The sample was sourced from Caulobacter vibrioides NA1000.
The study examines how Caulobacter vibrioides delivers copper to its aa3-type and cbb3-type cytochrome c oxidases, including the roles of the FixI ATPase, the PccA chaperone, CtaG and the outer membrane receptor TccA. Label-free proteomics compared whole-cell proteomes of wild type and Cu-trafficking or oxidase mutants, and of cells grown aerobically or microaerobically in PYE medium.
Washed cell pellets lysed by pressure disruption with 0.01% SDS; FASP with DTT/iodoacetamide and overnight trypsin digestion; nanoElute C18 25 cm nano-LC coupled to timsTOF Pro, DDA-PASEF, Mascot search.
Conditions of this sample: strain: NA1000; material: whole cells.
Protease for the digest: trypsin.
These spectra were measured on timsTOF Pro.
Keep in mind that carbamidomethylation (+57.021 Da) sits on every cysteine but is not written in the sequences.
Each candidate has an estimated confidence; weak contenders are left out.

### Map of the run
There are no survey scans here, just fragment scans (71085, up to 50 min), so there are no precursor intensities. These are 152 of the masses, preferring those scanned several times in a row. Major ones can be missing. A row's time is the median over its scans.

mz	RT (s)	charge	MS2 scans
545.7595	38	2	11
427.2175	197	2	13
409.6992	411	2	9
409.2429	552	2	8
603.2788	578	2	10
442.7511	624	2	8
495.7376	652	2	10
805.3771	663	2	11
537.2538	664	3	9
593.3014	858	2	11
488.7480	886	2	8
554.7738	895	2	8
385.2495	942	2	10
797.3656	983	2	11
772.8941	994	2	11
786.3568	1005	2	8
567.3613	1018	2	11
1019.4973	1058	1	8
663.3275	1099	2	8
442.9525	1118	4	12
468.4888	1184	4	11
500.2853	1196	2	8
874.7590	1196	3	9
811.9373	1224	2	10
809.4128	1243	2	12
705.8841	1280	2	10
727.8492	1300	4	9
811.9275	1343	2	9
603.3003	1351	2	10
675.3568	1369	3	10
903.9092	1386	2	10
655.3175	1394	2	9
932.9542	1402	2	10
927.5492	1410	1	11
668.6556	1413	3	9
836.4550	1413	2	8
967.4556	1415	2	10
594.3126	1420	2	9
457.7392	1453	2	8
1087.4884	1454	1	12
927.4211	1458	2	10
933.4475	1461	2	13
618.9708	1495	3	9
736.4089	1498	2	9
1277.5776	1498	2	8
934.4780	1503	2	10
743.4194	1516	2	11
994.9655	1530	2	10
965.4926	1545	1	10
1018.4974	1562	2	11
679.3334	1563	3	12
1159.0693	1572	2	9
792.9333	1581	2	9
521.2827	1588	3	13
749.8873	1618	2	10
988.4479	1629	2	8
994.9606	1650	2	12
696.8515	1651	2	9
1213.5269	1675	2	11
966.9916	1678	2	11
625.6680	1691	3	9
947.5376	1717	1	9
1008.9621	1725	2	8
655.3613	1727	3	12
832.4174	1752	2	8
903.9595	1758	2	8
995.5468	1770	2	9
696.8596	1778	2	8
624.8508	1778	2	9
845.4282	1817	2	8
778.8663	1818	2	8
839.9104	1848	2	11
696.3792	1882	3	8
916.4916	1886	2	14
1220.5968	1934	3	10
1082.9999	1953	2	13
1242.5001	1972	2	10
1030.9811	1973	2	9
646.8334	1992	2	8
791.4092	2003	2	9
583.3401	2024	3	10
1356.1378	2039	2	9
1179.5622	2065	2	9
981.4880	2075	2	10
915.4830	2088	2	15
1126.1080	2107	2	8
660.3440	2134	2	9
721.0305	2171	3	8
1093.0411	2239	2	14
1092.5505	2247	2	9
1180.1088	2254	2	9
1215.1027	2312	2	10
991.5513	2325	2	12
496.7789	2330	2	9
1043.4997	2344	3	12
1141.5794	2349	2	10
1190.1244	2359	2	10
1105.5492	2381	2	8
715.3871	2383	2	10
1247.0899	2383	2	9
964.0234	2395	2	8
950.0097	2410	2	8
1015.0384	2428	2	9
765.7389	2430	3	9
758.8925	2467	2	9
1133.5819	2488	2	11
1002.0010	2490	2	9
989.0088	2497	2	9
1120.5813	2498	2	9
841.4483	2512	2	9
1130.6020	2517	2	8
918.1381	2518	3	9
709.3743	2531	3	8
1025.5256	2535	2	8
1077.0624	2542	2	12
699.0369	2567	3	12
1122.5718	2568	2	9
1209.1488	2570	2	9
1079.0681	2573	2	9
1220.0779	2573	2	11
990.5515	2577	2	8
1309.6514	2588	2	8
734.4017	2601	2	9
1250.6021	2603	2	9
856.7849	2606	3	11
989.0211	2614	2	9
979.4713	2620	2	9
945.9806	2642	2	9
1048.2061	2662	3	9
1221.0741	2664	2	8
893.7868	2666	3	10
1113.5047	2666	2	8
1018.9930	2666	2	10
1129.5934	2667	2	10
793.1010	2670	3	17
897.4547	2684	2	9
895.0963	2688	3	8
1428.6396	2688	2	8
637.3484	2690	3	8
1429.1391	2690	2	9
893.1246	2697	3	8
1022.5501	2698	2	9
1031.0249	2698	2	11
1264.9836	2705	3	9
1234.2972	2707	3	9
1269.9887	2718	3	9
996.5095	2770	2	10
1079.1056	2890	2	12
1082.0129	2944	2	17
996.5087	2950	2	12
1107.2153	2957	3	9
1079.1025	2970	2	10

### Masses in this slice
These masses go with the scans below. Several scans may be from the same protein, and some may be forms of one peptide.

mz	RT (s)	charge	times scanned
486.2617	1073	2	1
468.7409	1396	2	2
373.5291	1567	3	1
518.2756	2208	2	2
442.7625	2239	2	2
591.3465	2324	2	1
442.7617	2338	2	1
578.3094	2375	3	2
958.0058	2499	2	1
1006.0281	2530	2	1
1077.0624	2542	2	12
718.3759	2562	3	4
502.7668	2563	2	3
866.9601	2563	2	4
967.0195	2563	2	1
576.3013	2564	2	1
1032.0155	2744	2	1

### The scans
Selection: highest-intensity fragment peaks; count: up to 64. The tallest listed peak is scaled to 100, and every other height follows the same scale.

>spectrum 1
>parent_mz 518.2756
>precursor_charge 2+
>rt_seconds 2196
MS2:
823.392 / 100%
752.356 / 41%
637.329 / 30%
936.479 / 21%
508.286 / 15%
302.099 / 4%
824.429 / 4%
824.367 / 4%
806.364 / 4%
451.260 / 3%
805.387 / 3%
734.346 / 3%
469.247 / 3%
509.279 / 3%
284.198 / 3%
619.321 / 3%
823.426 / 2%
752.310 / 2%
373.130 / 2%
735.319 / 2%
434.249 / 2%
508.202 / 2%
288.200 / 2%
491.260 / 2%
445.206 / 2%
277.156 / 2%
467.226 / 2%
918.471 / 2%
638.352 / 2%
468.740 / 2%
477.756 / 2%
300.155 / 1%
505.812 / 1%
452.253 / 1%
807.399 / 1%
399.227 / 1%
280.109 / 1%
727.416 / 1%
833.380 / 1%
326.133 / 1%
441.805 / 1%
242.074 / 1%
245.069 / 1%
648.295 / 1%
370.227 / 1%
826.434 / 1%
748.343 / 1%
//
What each peak is:
- y2, 288.20
- y3, 451.26
- y4, 508.29
- y5, 637.33
- y6, 752.36
- y7, 823.39
- y8, 936.48
- y8^2, 468.74
- b3, 284.20
- b4, 399.23
- b7, 748.34
- y4-17, 491.26
- y5-18, 619.32
- y6-18, 734.35
- y6-17, 735.32
- y7-18, 805.39
- y7-17, 806.36
- y8-18, 918.47
- p-18^2, 509.28
- int. YI, 277.16
- int. LAD, 300.16
- int. DEG, 302.10
ID: VLADEGYIR (very strong)
Source protein: Small ribosomal subunit protein uS8 (rpsH, B8H4E8)

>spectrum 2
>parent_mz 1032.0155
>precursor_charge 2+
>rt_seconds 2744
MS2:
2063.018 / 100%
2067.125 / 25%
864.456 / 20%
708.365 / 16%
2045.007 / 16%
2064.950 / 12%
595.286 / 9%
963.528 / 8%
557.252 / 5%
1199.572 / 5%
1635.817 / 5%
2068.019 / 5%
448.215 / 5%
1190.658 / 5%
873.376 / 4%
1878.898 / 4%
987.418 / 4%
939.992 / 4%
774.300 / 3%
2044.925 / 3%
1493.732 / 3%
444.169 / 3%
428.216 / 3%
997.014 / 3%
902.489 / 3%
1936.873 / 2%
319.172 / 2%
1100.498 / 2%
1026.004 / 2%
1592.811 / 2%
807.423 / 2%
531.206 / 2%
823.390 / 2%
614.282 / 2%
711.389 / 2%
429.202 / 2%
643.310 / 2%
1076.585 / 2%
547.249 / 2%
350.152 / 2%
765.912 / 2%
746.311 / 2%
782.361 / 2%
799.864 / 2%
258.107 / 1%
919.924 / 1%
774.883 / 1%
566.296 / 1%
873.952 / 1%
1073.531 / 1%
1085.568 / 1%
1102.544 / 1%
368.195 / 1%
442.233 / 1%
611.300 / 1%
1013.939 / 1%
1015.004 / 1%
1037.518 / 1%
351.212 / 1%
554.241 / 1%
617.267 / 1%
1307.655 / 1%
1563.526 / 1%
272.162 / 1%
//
What each peak is:
- y3, 319.17
- y4, 448.22
- y5, 595.29
- y6, 708.37
- y7, 807.42
- y8, 864.46
- y9, 963.53
- y11, 1190.66
- y15, 1635.82
- y18, 1878.90
- b5, 428.22
- b6, 557.25
- b7, 614.28
- b8, 774.30
- b9, 873.38
- b10, 987.42
- b11, 1100.50
- b12, 1199.57
- a3, 272.16
- a8, 746.31
- p, 2063.02
- int. GAE, 258.11
ID: ALDGAEGCVNLVGVLFESGR (very strong)
Source protein: NADH-ubiquinone oxidoreductase subunit (CCNA_03718, A0A0H3CCA7)

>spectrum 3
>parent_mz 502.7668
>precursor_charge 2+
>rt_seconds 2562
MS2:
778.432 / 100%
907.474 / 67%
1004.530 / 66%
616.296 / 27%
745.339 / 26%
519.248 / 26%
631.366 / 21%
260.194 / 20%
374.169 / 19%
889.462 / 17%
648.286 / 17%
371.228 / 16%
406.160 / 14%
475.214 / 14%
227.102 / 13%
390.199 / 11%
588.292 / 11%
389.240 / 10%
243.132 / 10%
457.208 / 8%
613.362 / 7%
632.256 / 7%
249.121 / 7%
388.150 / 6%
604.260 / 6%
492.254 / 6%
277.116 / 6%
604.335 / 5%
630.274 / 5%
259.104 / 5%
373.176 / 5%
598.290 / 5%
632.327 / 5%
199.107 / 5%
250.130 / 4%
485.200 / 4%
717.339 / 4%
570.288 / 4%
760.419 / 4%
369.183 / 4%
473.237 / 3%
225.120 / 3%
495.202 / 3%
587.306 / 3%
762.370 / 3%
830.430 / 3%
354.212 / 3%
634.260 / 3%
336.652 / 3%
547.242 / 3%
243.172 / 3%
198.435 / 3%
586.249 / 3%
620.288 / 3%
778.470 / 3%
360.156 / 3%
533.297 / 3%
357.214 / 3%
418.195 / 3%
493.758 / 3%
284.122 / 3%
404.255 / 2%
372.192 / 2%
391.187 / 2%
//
What each peak is:
- y2, 260.19
- y3, 389.24
- y5, 631.37
- y6, 778.43
- y7, 907.47
- b2, 227.10
- b3, 374.17
- b5, 616.30
- b6, 745.34
- y2-17, 243.17
- y3-18, 371.23
- y6-18, 760.42
- y7-18, 889.46
- b4-18, 485.20
- b5-18, 598.29
- a2, 199.11
- a6, 717.34
- p-18^2, 493.76
- p, 1004.53
- int. EI, 243.13
- int. EF-28, 249.12
- int. EF, 277.12
- int. FEI-18, 372.19
- int. EFE-18, 388.15
- int. FEI, 390.20
- int. EFE, 406.16
ID: PEFEIELK (very strong)
Source protein: Small ribosomal subunit protein uS8 (rpsH, B8H4E8)

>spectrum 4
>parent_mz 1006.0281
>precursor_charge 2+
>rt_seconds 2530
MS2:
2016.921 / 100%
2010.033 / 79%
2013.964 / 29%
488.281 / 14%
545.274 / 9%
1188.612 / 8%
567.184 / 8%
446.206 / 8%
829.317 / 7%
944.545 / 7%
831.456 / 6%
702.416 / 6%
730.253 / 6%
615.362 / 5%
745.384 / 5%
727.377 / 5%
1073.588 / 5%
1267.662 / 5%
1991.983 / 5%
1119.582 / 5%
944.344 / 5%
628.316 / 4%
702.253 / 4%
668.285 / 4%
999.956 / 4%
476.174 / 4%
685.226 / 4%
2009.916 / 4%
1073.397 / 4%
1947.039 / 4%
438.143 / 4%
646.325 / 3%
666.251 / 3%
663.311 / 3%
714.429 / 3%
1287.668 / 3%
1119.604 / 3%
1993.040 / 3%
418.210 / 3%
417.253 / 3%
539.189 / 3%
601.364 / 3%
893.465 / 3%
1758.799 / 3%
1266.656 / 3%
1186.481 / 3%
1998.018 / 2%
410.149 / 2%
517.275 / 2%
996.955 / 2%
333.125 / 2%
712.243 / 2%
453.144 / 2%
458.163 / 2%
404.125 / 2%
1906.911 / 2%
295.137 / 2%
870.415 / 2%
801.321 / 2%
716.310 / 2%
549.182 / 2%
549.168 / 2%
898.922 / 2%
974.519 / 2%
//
What each peak is:
- y6, 615.36
- y7, 714.43
- y12, 1119.58
- y13, 1266.66
- b3, 333.13
- b4, 446.21
- b5, 545.27
- b6, 646.33
- b7, 745.38
- y17-17^2, 831.46
- b6-18, 628.32
- b7-18, 727.38
- a4, 418.21
ID: M[Oxidation]QGLVTVFGGSGFVGGQVVR (strong)
Source protein: NADH-ubiquinone oxidoreductase subunit (CCNA_03718, A0A0H3CCA7)

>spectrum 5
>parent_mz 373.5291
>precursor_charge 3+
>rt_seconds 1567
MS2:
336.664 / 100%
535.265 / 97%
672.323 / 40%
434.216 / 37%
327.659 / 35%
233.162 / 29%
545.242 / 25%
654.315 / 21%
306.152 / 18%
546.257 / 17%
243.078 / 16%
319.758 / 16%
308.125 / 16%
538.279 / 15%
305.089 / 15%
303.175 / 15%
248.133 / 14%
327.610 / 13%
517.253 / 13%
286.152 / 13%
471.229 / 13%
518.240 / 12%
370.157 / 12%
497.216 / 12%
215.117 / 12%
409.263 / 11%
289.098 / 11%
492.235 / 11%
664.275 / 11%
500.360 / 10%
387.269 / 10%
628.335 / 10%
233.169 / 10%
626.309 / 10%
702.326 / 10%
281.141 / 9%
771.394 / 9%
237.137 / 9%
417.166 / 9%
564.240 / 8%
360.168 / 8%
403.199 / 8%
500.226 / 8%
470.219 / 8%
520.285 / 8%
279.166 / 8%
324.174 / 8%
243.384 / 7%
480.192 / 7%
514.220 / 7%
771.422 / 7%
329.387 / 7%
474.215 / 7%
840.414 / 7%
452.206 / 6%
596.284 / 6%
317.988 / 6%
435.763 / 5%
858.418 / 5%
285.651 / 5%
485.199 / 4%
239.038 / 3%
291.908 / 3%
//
What each peak is:
- y3, 303.18
- y4, 434.22
- y5, 535.27
- y6, 672.32
- y6^2, 336.66
- y7, 771.39
- y8, 858.42
- y3-17, 286.15
- y5-18, 517.25
- y5-17, 518.24
- y6-18, 654.32
- y6-18^2, 327.66
- y8-18, 840.41
- a2, 233.16
ID: FLSVHTMGAR (very strong)
Source protein: NADH-ubiquinone oxidoreductase subunit (CCNA_03718, A0A0H3CCA7)

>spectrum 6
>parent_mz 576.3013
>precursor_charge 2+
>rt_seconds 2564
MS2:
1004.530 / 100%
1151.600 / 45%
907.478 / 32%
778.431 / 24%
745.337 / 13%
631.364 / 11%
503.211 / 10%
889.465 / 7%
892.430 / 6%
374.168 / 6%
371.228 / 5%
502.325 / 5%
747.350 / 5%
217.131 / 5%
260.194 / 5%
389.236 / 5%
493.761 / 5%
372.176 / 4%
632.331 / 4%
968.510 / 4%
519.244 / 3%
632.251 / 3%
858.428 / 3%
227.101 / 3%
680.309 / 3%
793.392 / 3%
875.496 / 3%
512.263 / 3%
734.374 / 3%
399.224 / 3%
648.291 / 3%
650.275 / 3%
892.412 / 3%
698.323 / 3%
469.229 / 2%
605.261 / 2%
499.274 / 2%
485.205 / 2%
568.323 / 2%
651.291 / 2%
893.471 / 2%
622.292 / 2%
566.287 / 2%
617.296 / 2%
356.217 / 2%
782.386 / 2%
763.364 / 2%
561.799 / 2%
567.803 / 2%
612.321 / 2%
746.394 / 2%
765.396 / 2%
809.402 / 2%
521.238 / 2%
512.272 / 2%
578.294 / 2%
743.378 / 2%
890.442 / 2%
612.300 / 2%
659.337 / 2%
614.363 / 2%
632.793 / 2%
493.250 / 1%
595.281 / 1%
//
Relative to scan 3, this peptide measures about 147.07 Da heavier. Shared peaks include that scan's y2, y3, y5, y6 and y7. Moved by the same mass: scan 3's b2 to 374.17 (b3 here), b3 to 521.24 (b4 here), b5 to 763.36 (b6 here), b6 to 892.41 (b7 here).
What each peak is:
- y2, 260.19
- y3, 389.24
- y4, 502.33
- y5, 631.36
- y6, 778.43
- y7, 907.48
- y8, 1004.53
- b3, 374.17
- b4, 521.24
- b5, 650.28
- b6, 763.36
- b7, 892.41
- y3-18, 371.23
- y7-18, 889.47
- y7-17, 890.44
- y8-18^2, 493.76
- a2, 217.13
- p, 1151.60
- int. PE, 227.10
- int. IEL, 356.22
- int. EIE, 372.18
- int. PEFE, 503.21
- int. EFEI, 519.24
- int. PEFEIE, 745.34
ID: FPEFEIELK (very strong)
Source protein: Small ribosomal subunit protein uS8 (rpsH, B8H4E8)

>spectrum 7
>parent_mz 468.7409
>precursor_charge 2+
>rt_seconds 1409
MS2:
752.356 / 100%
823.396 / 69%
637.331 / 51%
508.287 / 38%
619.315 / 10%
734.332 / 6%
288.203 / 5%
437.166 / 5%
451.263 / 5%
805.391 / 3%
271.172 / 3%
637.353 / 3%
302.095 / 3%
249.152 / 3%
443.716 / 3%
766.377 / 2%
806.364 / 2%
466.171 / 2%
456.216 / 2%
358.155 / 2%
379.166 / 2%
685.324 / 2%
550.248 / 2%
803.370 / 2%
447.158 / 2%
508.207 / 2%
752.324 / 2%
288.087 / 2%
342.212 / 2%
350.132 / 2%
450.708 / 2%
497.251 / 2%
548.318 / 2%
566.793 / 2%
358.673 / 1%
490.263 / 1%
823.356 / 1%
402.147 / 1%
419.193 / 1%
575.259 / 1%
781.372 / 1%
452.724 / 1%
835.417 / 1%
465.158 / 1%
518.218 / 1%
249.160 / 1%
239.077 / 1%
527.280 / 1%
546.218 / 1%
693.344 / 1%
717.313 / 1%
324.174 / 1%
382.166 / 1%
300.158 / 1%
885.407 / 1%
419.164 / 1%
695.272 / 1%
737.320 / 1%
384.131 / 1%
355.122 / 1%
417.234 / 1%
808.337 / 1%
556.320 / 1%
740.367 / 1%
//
Compared with scan 1, the neutral mass is about 99.07 Da lighter. Recurring here: that scan's y2, y3, y4, y5, y6 and y7. Moved by the same mass: scan 1's b4 to 300.16 (b3 here).
What each peak is:
- y2, 288.20
- y3, 451.26
- y4, 508.29
- y5, 637.33
- y6, 752.36
- y7, 823.40
- b3, 300.16
- y5-18, 619.32
- y7-18, 805.39
- y7-17, 806.36
- int. DEG, 302.10
- int. EGY, 350.13
- int. DEGY, 465.16
ID: LADEGYIR (very strong)
Source protein: Small ribosomal subunit protein uS8 (rpsH, B8H4E8)

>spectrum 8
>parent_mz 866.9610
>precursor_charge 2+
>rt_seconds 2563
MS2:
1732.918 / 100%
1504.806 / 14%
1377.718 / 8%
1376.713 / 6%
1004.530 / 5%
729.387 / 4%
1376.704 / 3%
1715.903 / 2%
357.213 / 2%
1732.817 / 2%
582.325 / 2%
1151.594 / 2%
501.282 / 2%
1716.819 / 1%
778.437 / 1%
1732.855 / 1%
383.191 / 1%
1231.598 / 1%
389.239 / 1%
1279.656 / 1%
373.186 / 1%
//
Compared with scan 6, this peptide measures about 581.32 Da heavier. Recurring here: that scan's y3, y6 and y8. Moved by the same mass: that scan's b5 to 1231.60 (b11 here).
What each peak is:
- y3, 389.24
- y6, 778.44
- y8, 1004.53
- y9, 1151.59
- y11, 1279.66
- y12, 1376.71
- y13, 1504.81
- b3, 357.21
- b6, 582.33
- b7, 729.39
- b11, 1231.60
- p, 1732.92
- int. PGAF, 373.19
- y12+i, 1377.72
ID: VEKPGAFPEFEIELK (very strong)
Source protein: Small ribosomal subunit protein uS8 (rpsH, B8H4E8)

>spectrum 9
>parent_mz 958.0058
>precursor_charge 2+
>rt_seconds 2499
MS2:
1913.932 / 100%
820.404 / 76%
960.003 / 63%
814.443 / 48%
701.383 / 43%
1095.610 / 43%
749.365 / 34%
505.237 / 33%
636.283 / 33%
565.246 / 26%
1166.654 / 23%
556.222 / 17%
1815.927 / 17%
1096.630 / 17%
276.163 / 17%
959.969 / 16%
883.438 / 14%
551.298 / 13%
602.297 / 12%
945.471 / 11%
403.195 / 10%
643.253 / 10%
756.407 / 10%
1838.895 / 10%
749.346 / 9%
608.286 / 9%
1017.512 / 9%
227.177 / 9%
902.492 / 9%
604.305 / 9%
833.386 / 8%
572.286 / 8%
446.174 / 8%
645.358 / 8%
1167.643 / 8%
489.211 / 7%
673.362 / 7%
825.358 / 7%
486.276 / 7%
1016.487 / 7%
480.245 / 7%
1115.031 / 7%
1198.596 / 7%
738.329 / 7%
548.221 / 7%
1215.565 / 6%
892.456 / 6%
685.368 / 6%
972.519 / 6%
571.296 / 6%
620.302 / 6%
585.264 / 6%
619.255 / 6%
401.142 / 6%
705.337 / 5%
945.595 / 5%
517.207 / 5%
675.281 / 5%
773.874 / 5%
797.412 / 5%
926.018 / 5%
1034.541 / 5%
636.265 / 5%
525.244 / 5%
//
What each peak is:
- y2, 276.16
- y5, 505.24
- y6, 604.31
- y8, 814.44
- y11, 1095.61
- y12, 1166.65
- b5, 565.25
- b6, 636.28
- b7, 749.37
- b8, 820.40
- y8-17, 797.41
- b5-17, 548.22
- b6-64, 572.29
- b6-17, 619.26
- b7-64, 685.37
- b8-64, 756.41
- a6, 608.29
ID: FAQM[Oxidation]AALAPALPLVGGDTR (strong)
Source protein: NADH-ubiquinone oxidoreductase subunit (CCNA_03718, A0A0H3CCA7)

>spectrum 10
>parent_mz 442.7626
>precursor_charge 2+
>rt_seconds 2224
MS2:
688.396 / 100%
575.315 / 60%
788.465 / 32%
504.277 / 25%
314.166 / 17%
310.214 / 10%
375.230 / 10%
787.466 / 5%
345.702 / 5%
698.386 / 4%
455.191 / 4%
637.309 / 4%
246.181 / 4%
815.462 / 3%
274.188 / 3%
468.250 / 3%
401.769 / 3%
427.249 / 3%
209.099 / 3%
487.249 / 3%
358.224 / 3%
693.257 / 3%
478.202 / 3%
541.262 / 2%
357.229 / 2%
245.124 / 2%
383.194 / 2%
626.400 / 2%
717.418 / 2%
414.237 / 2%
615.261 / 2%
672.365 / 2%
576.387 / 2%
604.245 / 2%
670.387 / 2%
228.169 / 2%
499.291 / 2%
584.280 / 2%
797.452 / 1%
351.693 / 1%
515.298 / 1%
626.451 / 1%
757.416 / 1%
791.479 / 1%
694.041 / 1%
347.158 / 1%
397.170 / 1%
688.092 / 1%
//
What each peak is:
- y3, 375.23
- y4, 504.28
- y5, 575.32
- y6, 688.40
- y7, 787.47
- b3, 310.21
- y2-17, 245.12
- y3-18, 357.23
- y4-17, 487.25
- y6-18, 670.39
ID: PVIAEISR (very strong)
Source protein: Small ribosomal subunit protein uS8 (rpsH, B8H4E8)

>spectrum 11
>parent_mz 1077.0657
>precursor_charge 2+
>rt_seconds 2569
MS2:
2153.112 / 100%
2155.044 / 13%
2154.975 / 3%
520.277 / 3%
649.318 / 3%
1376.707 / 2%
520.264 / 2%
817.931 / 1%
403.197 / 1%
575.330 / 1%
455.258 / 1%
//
What each peak is:
- y12, 1376.71
- b5, 520.28
- b6, 649.32
- b4-18, 403.20
- p, 2153.11
ID: GYSLVEKPGAFPEFEIELK (weak)
Source protein: Small ribosomal subunit protein uS8 (rpsH, B8H4E8), if the peptide is right

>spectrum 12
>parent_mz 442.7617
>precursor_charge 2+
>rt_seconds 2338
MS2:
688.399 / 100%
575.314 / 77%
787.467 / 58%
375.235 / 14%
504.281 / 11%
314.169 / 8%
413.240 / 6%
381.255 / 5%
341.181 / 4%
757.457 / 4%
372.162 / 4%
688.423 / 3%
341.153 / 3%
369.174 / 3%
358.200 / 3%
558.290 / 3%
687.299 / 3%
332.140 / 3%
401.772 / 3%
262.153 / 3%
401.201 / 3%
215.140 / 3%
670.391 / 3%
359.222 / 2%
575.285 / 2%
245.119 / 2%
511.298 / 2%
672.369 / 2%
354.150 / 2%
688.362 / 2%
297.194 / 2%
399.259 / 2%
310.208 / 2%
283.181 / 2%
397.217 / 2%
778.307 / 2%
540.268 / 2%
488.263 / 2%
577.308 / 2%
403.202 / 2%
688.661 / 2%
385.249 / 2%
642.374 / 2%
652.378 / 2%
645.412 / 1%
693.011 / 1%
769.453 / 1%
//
The same precursor as scan 10, but 2 min later. The peaks in common include scan 10's b3, y3, y4, y5, y6 and y7.
What each peak is:
- y2, 262.15
- y3, 375.24
- y4, 504.28
- y5, 575.31
- y6, 688.40
- y7, 787.47
- b3, 310.21
- b4, 381.26
- y5-17, 558.29
- y6-18, 670.39
- y7-18, 769.45
- int. IAE, 314.17
- int. AEIS, 401.20
- int. VIAE, 413.24
ID: PVIAEISR (very strong)
Source protein: Small ribosomal subunit protein uS8 (rpsH, B8H4E8)

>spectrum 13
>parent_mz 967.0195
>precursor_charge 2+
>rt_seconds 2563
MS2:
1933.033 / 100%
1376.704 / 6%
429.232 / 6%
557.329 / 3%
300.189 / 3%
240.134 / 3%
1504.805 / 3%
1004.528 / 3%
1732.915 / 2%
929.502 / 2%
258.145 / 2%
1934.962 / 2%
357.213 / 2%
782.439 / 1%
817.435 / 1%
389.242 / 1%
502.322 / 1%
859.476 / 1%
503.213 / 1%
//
Relative to scan 8, this peptide measures about 200.12 Da heavier. Shared peaks include scan 8's y3, y8, y12 and y13. Shifted by that mass: that scan's b3 to 557.33 (b5 here), b6 to 782.44 (b8 here), b7 to 929.50 (b9 here).
What each peak is:
- y3, 389.24
- y4, 502.32
- y8, 1004.53
- y12, 1376.70
- y13, 1504.81
- y14^2, 817.44
- y15, 1732.92
- b3, 300.19
- b4, 429.23
- b5, 557.33
- b8, 782.44
- b9, 929.50
- p, 1933.03
- int. VEK, 357.21
- int. PEFE, 503.21
ID: SLVEKPGAFPEFEIELK (very strong)
Source protein: Small ribosomal subunit protein uS8 (rpsH, B8H4E8)

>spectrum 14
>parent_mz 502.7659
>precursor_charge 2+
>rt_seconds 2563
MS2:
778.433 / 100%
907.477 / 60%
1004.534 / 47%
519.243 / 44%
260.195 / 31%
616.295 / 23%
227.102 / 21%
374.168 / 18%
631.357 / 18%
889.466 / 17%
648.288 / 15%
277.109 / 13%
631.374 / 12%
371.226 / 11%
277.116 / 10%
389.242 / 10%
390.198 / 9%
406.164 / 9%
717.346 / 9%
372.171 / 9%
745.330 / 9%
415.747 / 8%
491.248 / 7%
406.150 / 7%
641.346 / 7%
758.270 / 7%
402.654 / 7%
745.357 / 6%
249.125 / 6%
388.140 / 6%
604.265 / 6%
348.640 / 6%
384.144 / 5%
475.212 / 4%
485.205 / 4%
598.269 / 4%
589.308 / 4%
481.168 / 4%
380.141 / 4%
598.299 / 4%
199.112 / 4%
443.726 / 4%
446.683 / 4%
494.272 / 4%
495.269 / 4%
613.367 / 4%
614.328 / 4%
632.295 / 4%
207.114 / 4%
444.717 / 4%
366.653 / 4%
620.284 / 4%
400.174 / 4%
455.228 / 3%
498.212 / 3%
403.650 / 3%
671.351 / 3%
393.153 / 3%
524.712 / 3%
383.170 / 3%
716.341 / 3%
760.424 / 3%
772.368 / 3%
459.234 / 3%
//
The same precursor as scan 3 and at about the same time. Recurring here: that scan's b3, b5, b6, y2, y3, y5, y6 and y7.
What each peak is:
- y2, 260.20
- y3, 389.24
- y5, 631.37
- y6, 778.43
- y7, 907.48
- b2, 227.10
- b3, 374.17
- b5, 616.30
- b6, 745.33
- y3-18, 371.23
- y5-18, 613.37
- y5-17, 614.33
- y6-18, 760.42
- y7-18, 889.47
- b4-18, 485.21
- b5-18, 598.30
- a2, 199.11
- a6, 717.35
- int. EF, 277.12
- int. FEI, 390.20
- int. EFEI, 519.24
ID: PEFEIELK (very strong)
Source protein: Small ribosomal subunit protein uS8 (rpsH, B8H4E8)

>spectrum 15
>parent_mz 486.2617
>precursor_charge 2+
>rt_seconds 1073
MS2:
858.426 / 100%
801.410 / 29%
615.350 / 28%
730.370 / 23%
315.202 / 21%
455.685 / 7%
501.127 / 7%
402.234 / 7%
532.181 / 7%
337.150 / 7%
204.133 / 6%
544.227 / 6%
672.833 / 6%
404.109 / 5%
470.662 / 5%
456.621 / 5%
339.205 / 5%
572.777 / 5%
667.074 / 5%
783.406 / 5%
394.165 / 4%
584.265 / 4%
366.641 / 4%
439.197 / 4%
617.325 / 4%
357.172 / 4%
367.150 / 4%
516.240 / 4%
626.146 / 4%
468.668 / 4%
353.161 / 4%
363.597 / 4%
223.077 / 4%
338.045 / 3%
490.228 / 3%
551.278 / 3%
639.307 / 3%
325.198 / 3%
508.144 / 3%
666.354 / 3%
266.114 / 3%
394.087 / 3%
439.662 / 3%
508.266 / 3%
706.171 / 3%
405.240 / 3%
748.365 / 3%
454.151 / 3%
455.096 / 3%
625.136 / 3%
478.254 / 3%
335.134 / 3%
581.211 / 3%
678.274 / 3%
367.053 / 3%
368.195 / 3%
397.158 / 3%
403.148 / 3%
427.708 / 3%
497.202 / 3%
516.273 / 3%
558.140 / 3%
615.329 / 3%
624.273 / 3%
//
What each peak is:
- y3, 315.20
- y4, 402.23
- y5, 516.27
- y6, 615.35
- y7, 730.37
- y8, 801.41
- y9, 858.43
- b4, 357.17
- y8-18, 783.41
- b7-18, 639.31
ID: IGADVNSPAK (very strong)
Source protein: NADH-ubiquinone oxidoreductase subunit (CCNA_03718, A0A0H3CCA7)

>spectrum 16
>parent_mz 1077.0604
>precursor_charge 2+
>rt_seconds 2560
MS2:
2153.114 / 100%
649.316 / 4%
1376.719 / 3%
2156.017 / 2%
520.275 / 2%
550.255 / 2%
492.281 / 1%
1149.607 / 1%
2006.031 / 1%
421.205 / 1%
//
Against scan 13, this peptide measures about 220.08 Da heavier. Shared peaks include scan 13's y12. Moved by the same mass: that scan's b3 to 520.28 (b5 here), b4 to 649.32 (b6 here), b9 to 1149.61 (b11 here).
What each peak is:
- y12, 1376.72
- b4, 421.21
- b5, 520.28
- b6, 649.32
- b11, 1149.61
- a5, 492.28
- p, 2153.11
ID: GYSLVEKPGAFPEFEIELK (strong)
Source protein: Small ribosomal subunit protein uS8 (rpsH, B8H4E8)

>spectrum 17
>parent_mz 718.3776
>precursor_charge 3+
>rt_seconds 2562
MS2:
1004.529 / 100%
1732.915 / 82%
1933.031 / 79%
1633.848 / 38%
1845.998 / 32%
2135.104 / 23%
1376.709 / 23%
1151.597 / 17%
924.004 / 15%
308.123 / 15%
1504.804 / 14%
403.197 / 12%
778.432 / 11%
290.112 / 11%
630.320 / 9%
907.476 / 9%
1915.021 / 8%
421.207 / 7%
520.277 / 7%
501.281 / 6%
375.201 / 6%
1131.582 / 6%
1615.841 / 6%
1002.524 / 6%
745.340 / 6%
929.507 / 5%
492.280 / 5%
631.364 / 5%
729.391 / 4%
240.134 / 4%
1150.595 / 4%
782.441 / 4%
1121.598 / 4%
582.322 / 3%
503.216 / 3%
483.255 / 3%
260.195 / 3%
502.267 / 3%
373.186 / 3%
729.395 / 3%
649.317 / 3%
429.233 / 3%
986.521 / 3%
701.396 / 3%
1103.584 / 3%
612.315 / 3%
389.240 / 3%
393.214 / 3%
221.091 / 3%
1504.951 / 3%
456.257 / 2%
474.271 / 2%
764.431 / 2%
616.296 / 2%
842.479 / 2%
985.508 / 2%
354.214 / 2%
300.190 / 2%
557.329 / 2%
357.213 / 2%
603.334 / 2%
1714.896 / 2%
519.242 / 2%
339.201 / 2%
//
The same neutral mass as scan 16, at another charge and at about the same time. Shared peaks include that scan's b4, b5, b6 and y12.
What each peak is:
- y2, 260.20
- y3, 389.24
- y5, 631.36
- y6, 778.43
- y7, 907.48
- y8, 1004.53
- y9, 1151.60
- y12, 1376.71
- y13, 1504.80
- y14, 1633.85
- y15, 1732.92
- y16, 1846.00
- y17, 1933.03
- b2, 221.09
- b3, 308.12
- b4, 421.21
- b5, 520.28
- b6, 649.32
- b10, 1002.52
- y8-18, 986.52
- y14-18, 1615.84
- y15-18, 1714.90
- y17-18, 1915.02
- b3-18, 290.11
- b4-18, 403.20
- b5-18, 502.27
- b11-18, 1131.58
- a4, 393.21
- a5, 492.28
- int. SLV, 300.19
- int. VEK-18, 339.20
- int. KPGA, 354.21
- int. VEK, 357.21
- int. PGAF, 373.19
- int. SLVE, 429.23
- int. PEFE, 503.22
- int. EFEI, 519.24
- int. PEFEI, 616.30
- int. PEFEIE, 745.34
ID: GYSLVEKPGAFPEFEIELK (very strong)
Source protein: Small ribosomal subunit protein uS8 (rpsH, B8H4E8)

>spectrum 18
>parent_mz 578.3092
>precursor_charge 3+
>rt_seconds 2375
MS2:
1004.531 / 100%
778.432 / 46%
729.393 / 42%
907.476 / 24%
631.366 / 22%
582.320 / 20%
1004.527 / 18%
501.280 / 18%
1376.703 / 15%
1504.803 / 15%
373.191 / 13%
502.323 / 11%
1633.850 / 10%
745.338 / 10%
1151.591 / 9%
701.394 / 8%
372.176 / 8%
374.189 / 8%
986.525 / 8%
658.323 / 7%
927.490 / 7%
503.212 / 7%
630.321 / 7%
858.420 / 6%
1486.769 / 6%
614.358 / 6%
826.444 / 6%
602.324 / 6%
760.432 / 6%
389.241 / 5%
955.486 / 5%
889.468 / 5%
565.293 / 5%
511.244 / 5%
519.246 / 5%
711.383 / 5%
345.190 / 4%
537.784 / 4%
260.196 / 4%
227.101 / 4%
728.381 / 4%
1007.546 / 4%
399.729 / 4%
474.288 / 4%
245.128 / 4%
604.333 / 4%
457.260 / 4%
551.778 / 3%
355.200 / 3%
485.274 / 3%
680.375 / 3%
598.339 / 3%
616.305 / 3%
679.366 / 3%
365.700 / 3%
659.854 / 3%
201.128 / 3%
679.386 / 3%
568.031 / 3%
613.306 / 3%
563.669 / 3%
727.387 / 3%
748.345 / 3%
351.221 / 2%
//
The same neutral mass as scan 8, in a different charge state, but 3 min earlier. Recurring here: that scan's b6, b7, y3, y6, y8, y9, y12 and y13.
What each peak is:
- y2, 260.20
- y3, 389.24
- y4, 502.32
- y5, 631.37
- y6, 778.43
- y7, 907.48
- y8, 1004.53
- y9, 1151.59
- y12, 1376.70
- y13, 1504.80
- y14, 1633.85
- b6, 582.32
- b7, 729.39
- b8, 826.44
- b9, 955.49
- b10^2, 551.78
- b11^2, 616.31
- y6-18, 760.43
- y7-18, 889.47
- y8-18, 986.53
- b6-17, 565.29
- b7-18, 711.38
- a7, 701.39
- a9, 927.49
- int. PE, 227.10
- int. FP, 245.13
- int. EKP, 355.20
- int. EIE, 372.18
- int. PEFE, 503.21
- int. EFEI, 519.25
- int. PEFEIE, 745.34
ID: VEKPGAFPEFEIELK (very strong)
Source protein: Small ribosomal subunit protein uS8 (rpsH, B8H4E8)

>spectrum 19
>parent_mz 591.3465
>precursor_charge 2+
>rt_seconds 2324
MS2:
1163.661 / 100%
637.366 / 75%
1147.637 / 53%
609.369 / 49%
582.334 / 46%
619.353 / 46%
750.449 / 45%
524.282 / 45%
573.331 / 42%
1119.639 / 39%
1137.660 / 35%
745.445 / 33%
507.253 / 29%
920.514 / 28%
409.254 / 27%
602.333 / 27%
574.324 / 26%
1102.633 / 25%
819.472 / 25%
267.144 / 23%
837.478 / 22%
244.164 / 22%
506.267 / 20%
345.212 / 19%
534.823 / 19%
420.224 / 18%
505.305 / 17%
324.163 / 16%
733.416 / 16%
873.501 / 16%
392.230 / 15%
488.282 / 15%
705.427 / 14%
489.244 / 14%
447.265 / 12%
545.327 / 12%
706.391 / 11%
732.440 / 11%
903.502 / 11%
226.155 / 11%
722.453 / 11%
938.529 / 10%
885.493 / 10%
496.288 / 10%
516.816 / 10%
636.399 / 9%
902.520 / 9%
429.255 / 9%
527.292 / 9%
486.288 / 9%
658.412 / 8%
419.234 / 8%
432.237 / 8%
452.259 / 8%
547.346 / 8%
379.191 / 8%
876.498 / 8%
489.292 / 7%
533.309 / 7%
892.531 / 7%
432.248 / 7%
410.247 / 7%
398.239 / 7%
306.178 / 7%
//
What each peak is: no assignments
ID: no confident match

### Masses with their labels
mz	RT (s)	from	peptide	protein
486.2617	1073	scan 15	IGADVNSPAK	NADH-ubiquinone oxidoreductase subunit (A0A0H3CCA7)
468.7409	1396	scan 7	LADEGYIR	rpsH
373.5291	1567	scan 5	FLSVHTMGAR	NADH-ubiquinone oxidoreductase subunit (A0A0H3CCA7)
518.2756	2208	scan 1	VLADEGYIR	rpsH
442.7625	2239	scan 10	PVIAEISR	rpsH
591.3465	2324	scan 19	unknown	-
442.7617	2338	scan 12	PVIAEISR	rpsH
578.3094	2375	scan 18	VEKPGAFPEFEIELK	rpsH
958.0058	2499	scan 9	FAQM[Oxidation]AALAPALPLVGGDTR	NADH-ubiquinone oxidoreductase subunit (A0A0H3CCA7)
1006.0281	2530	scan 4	M[Oxidation]QGLVTVFGGSGFVGGQVVR	NADH-ubiquinone oxidoreductase subunit (A0A0H3CCA7)
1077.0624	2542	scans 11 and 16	GYSLVEKPGAFPEFEIELK	rpsH
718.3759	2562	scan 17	GYSLVEKPGAFPEFEIELK	rpsH
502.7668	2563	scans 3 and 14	PEFEIELK	rpsH
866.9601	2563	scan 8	VEKPGAFPEFEIELK	rpsH
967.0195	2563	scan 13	SLVEKPGAFPEFEIELK	rpsH
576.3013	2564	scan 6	FPEFEIELK	rpsH
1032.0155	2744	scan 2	ALDGAEGCVNLVGVLFESGR	NADH-ubiquinone oxidoreductase subunit (A0A0H3CCA7)

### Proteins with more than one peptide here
- Scans 1, 3, 6, 7, 8, 10, 12, 13, 14, 16, 17 and 18: 8 peptides of Small ribosomal subunit protein uS8 (rpsH, B8H4E8). These scans cover residues 39-66 and 72-79 of its 132 residues. Scan 11 may belong here too.
- Scans 2, 4, 5, 9 and 15: 5 peptides of NADH-ubiquinone oxidoreductase subunit (CCNA_03718, A0A0H3CCA7). These scans cover residues 1-20, 67-86, 89-98, 118-127 and 165-183 of its 319 residues.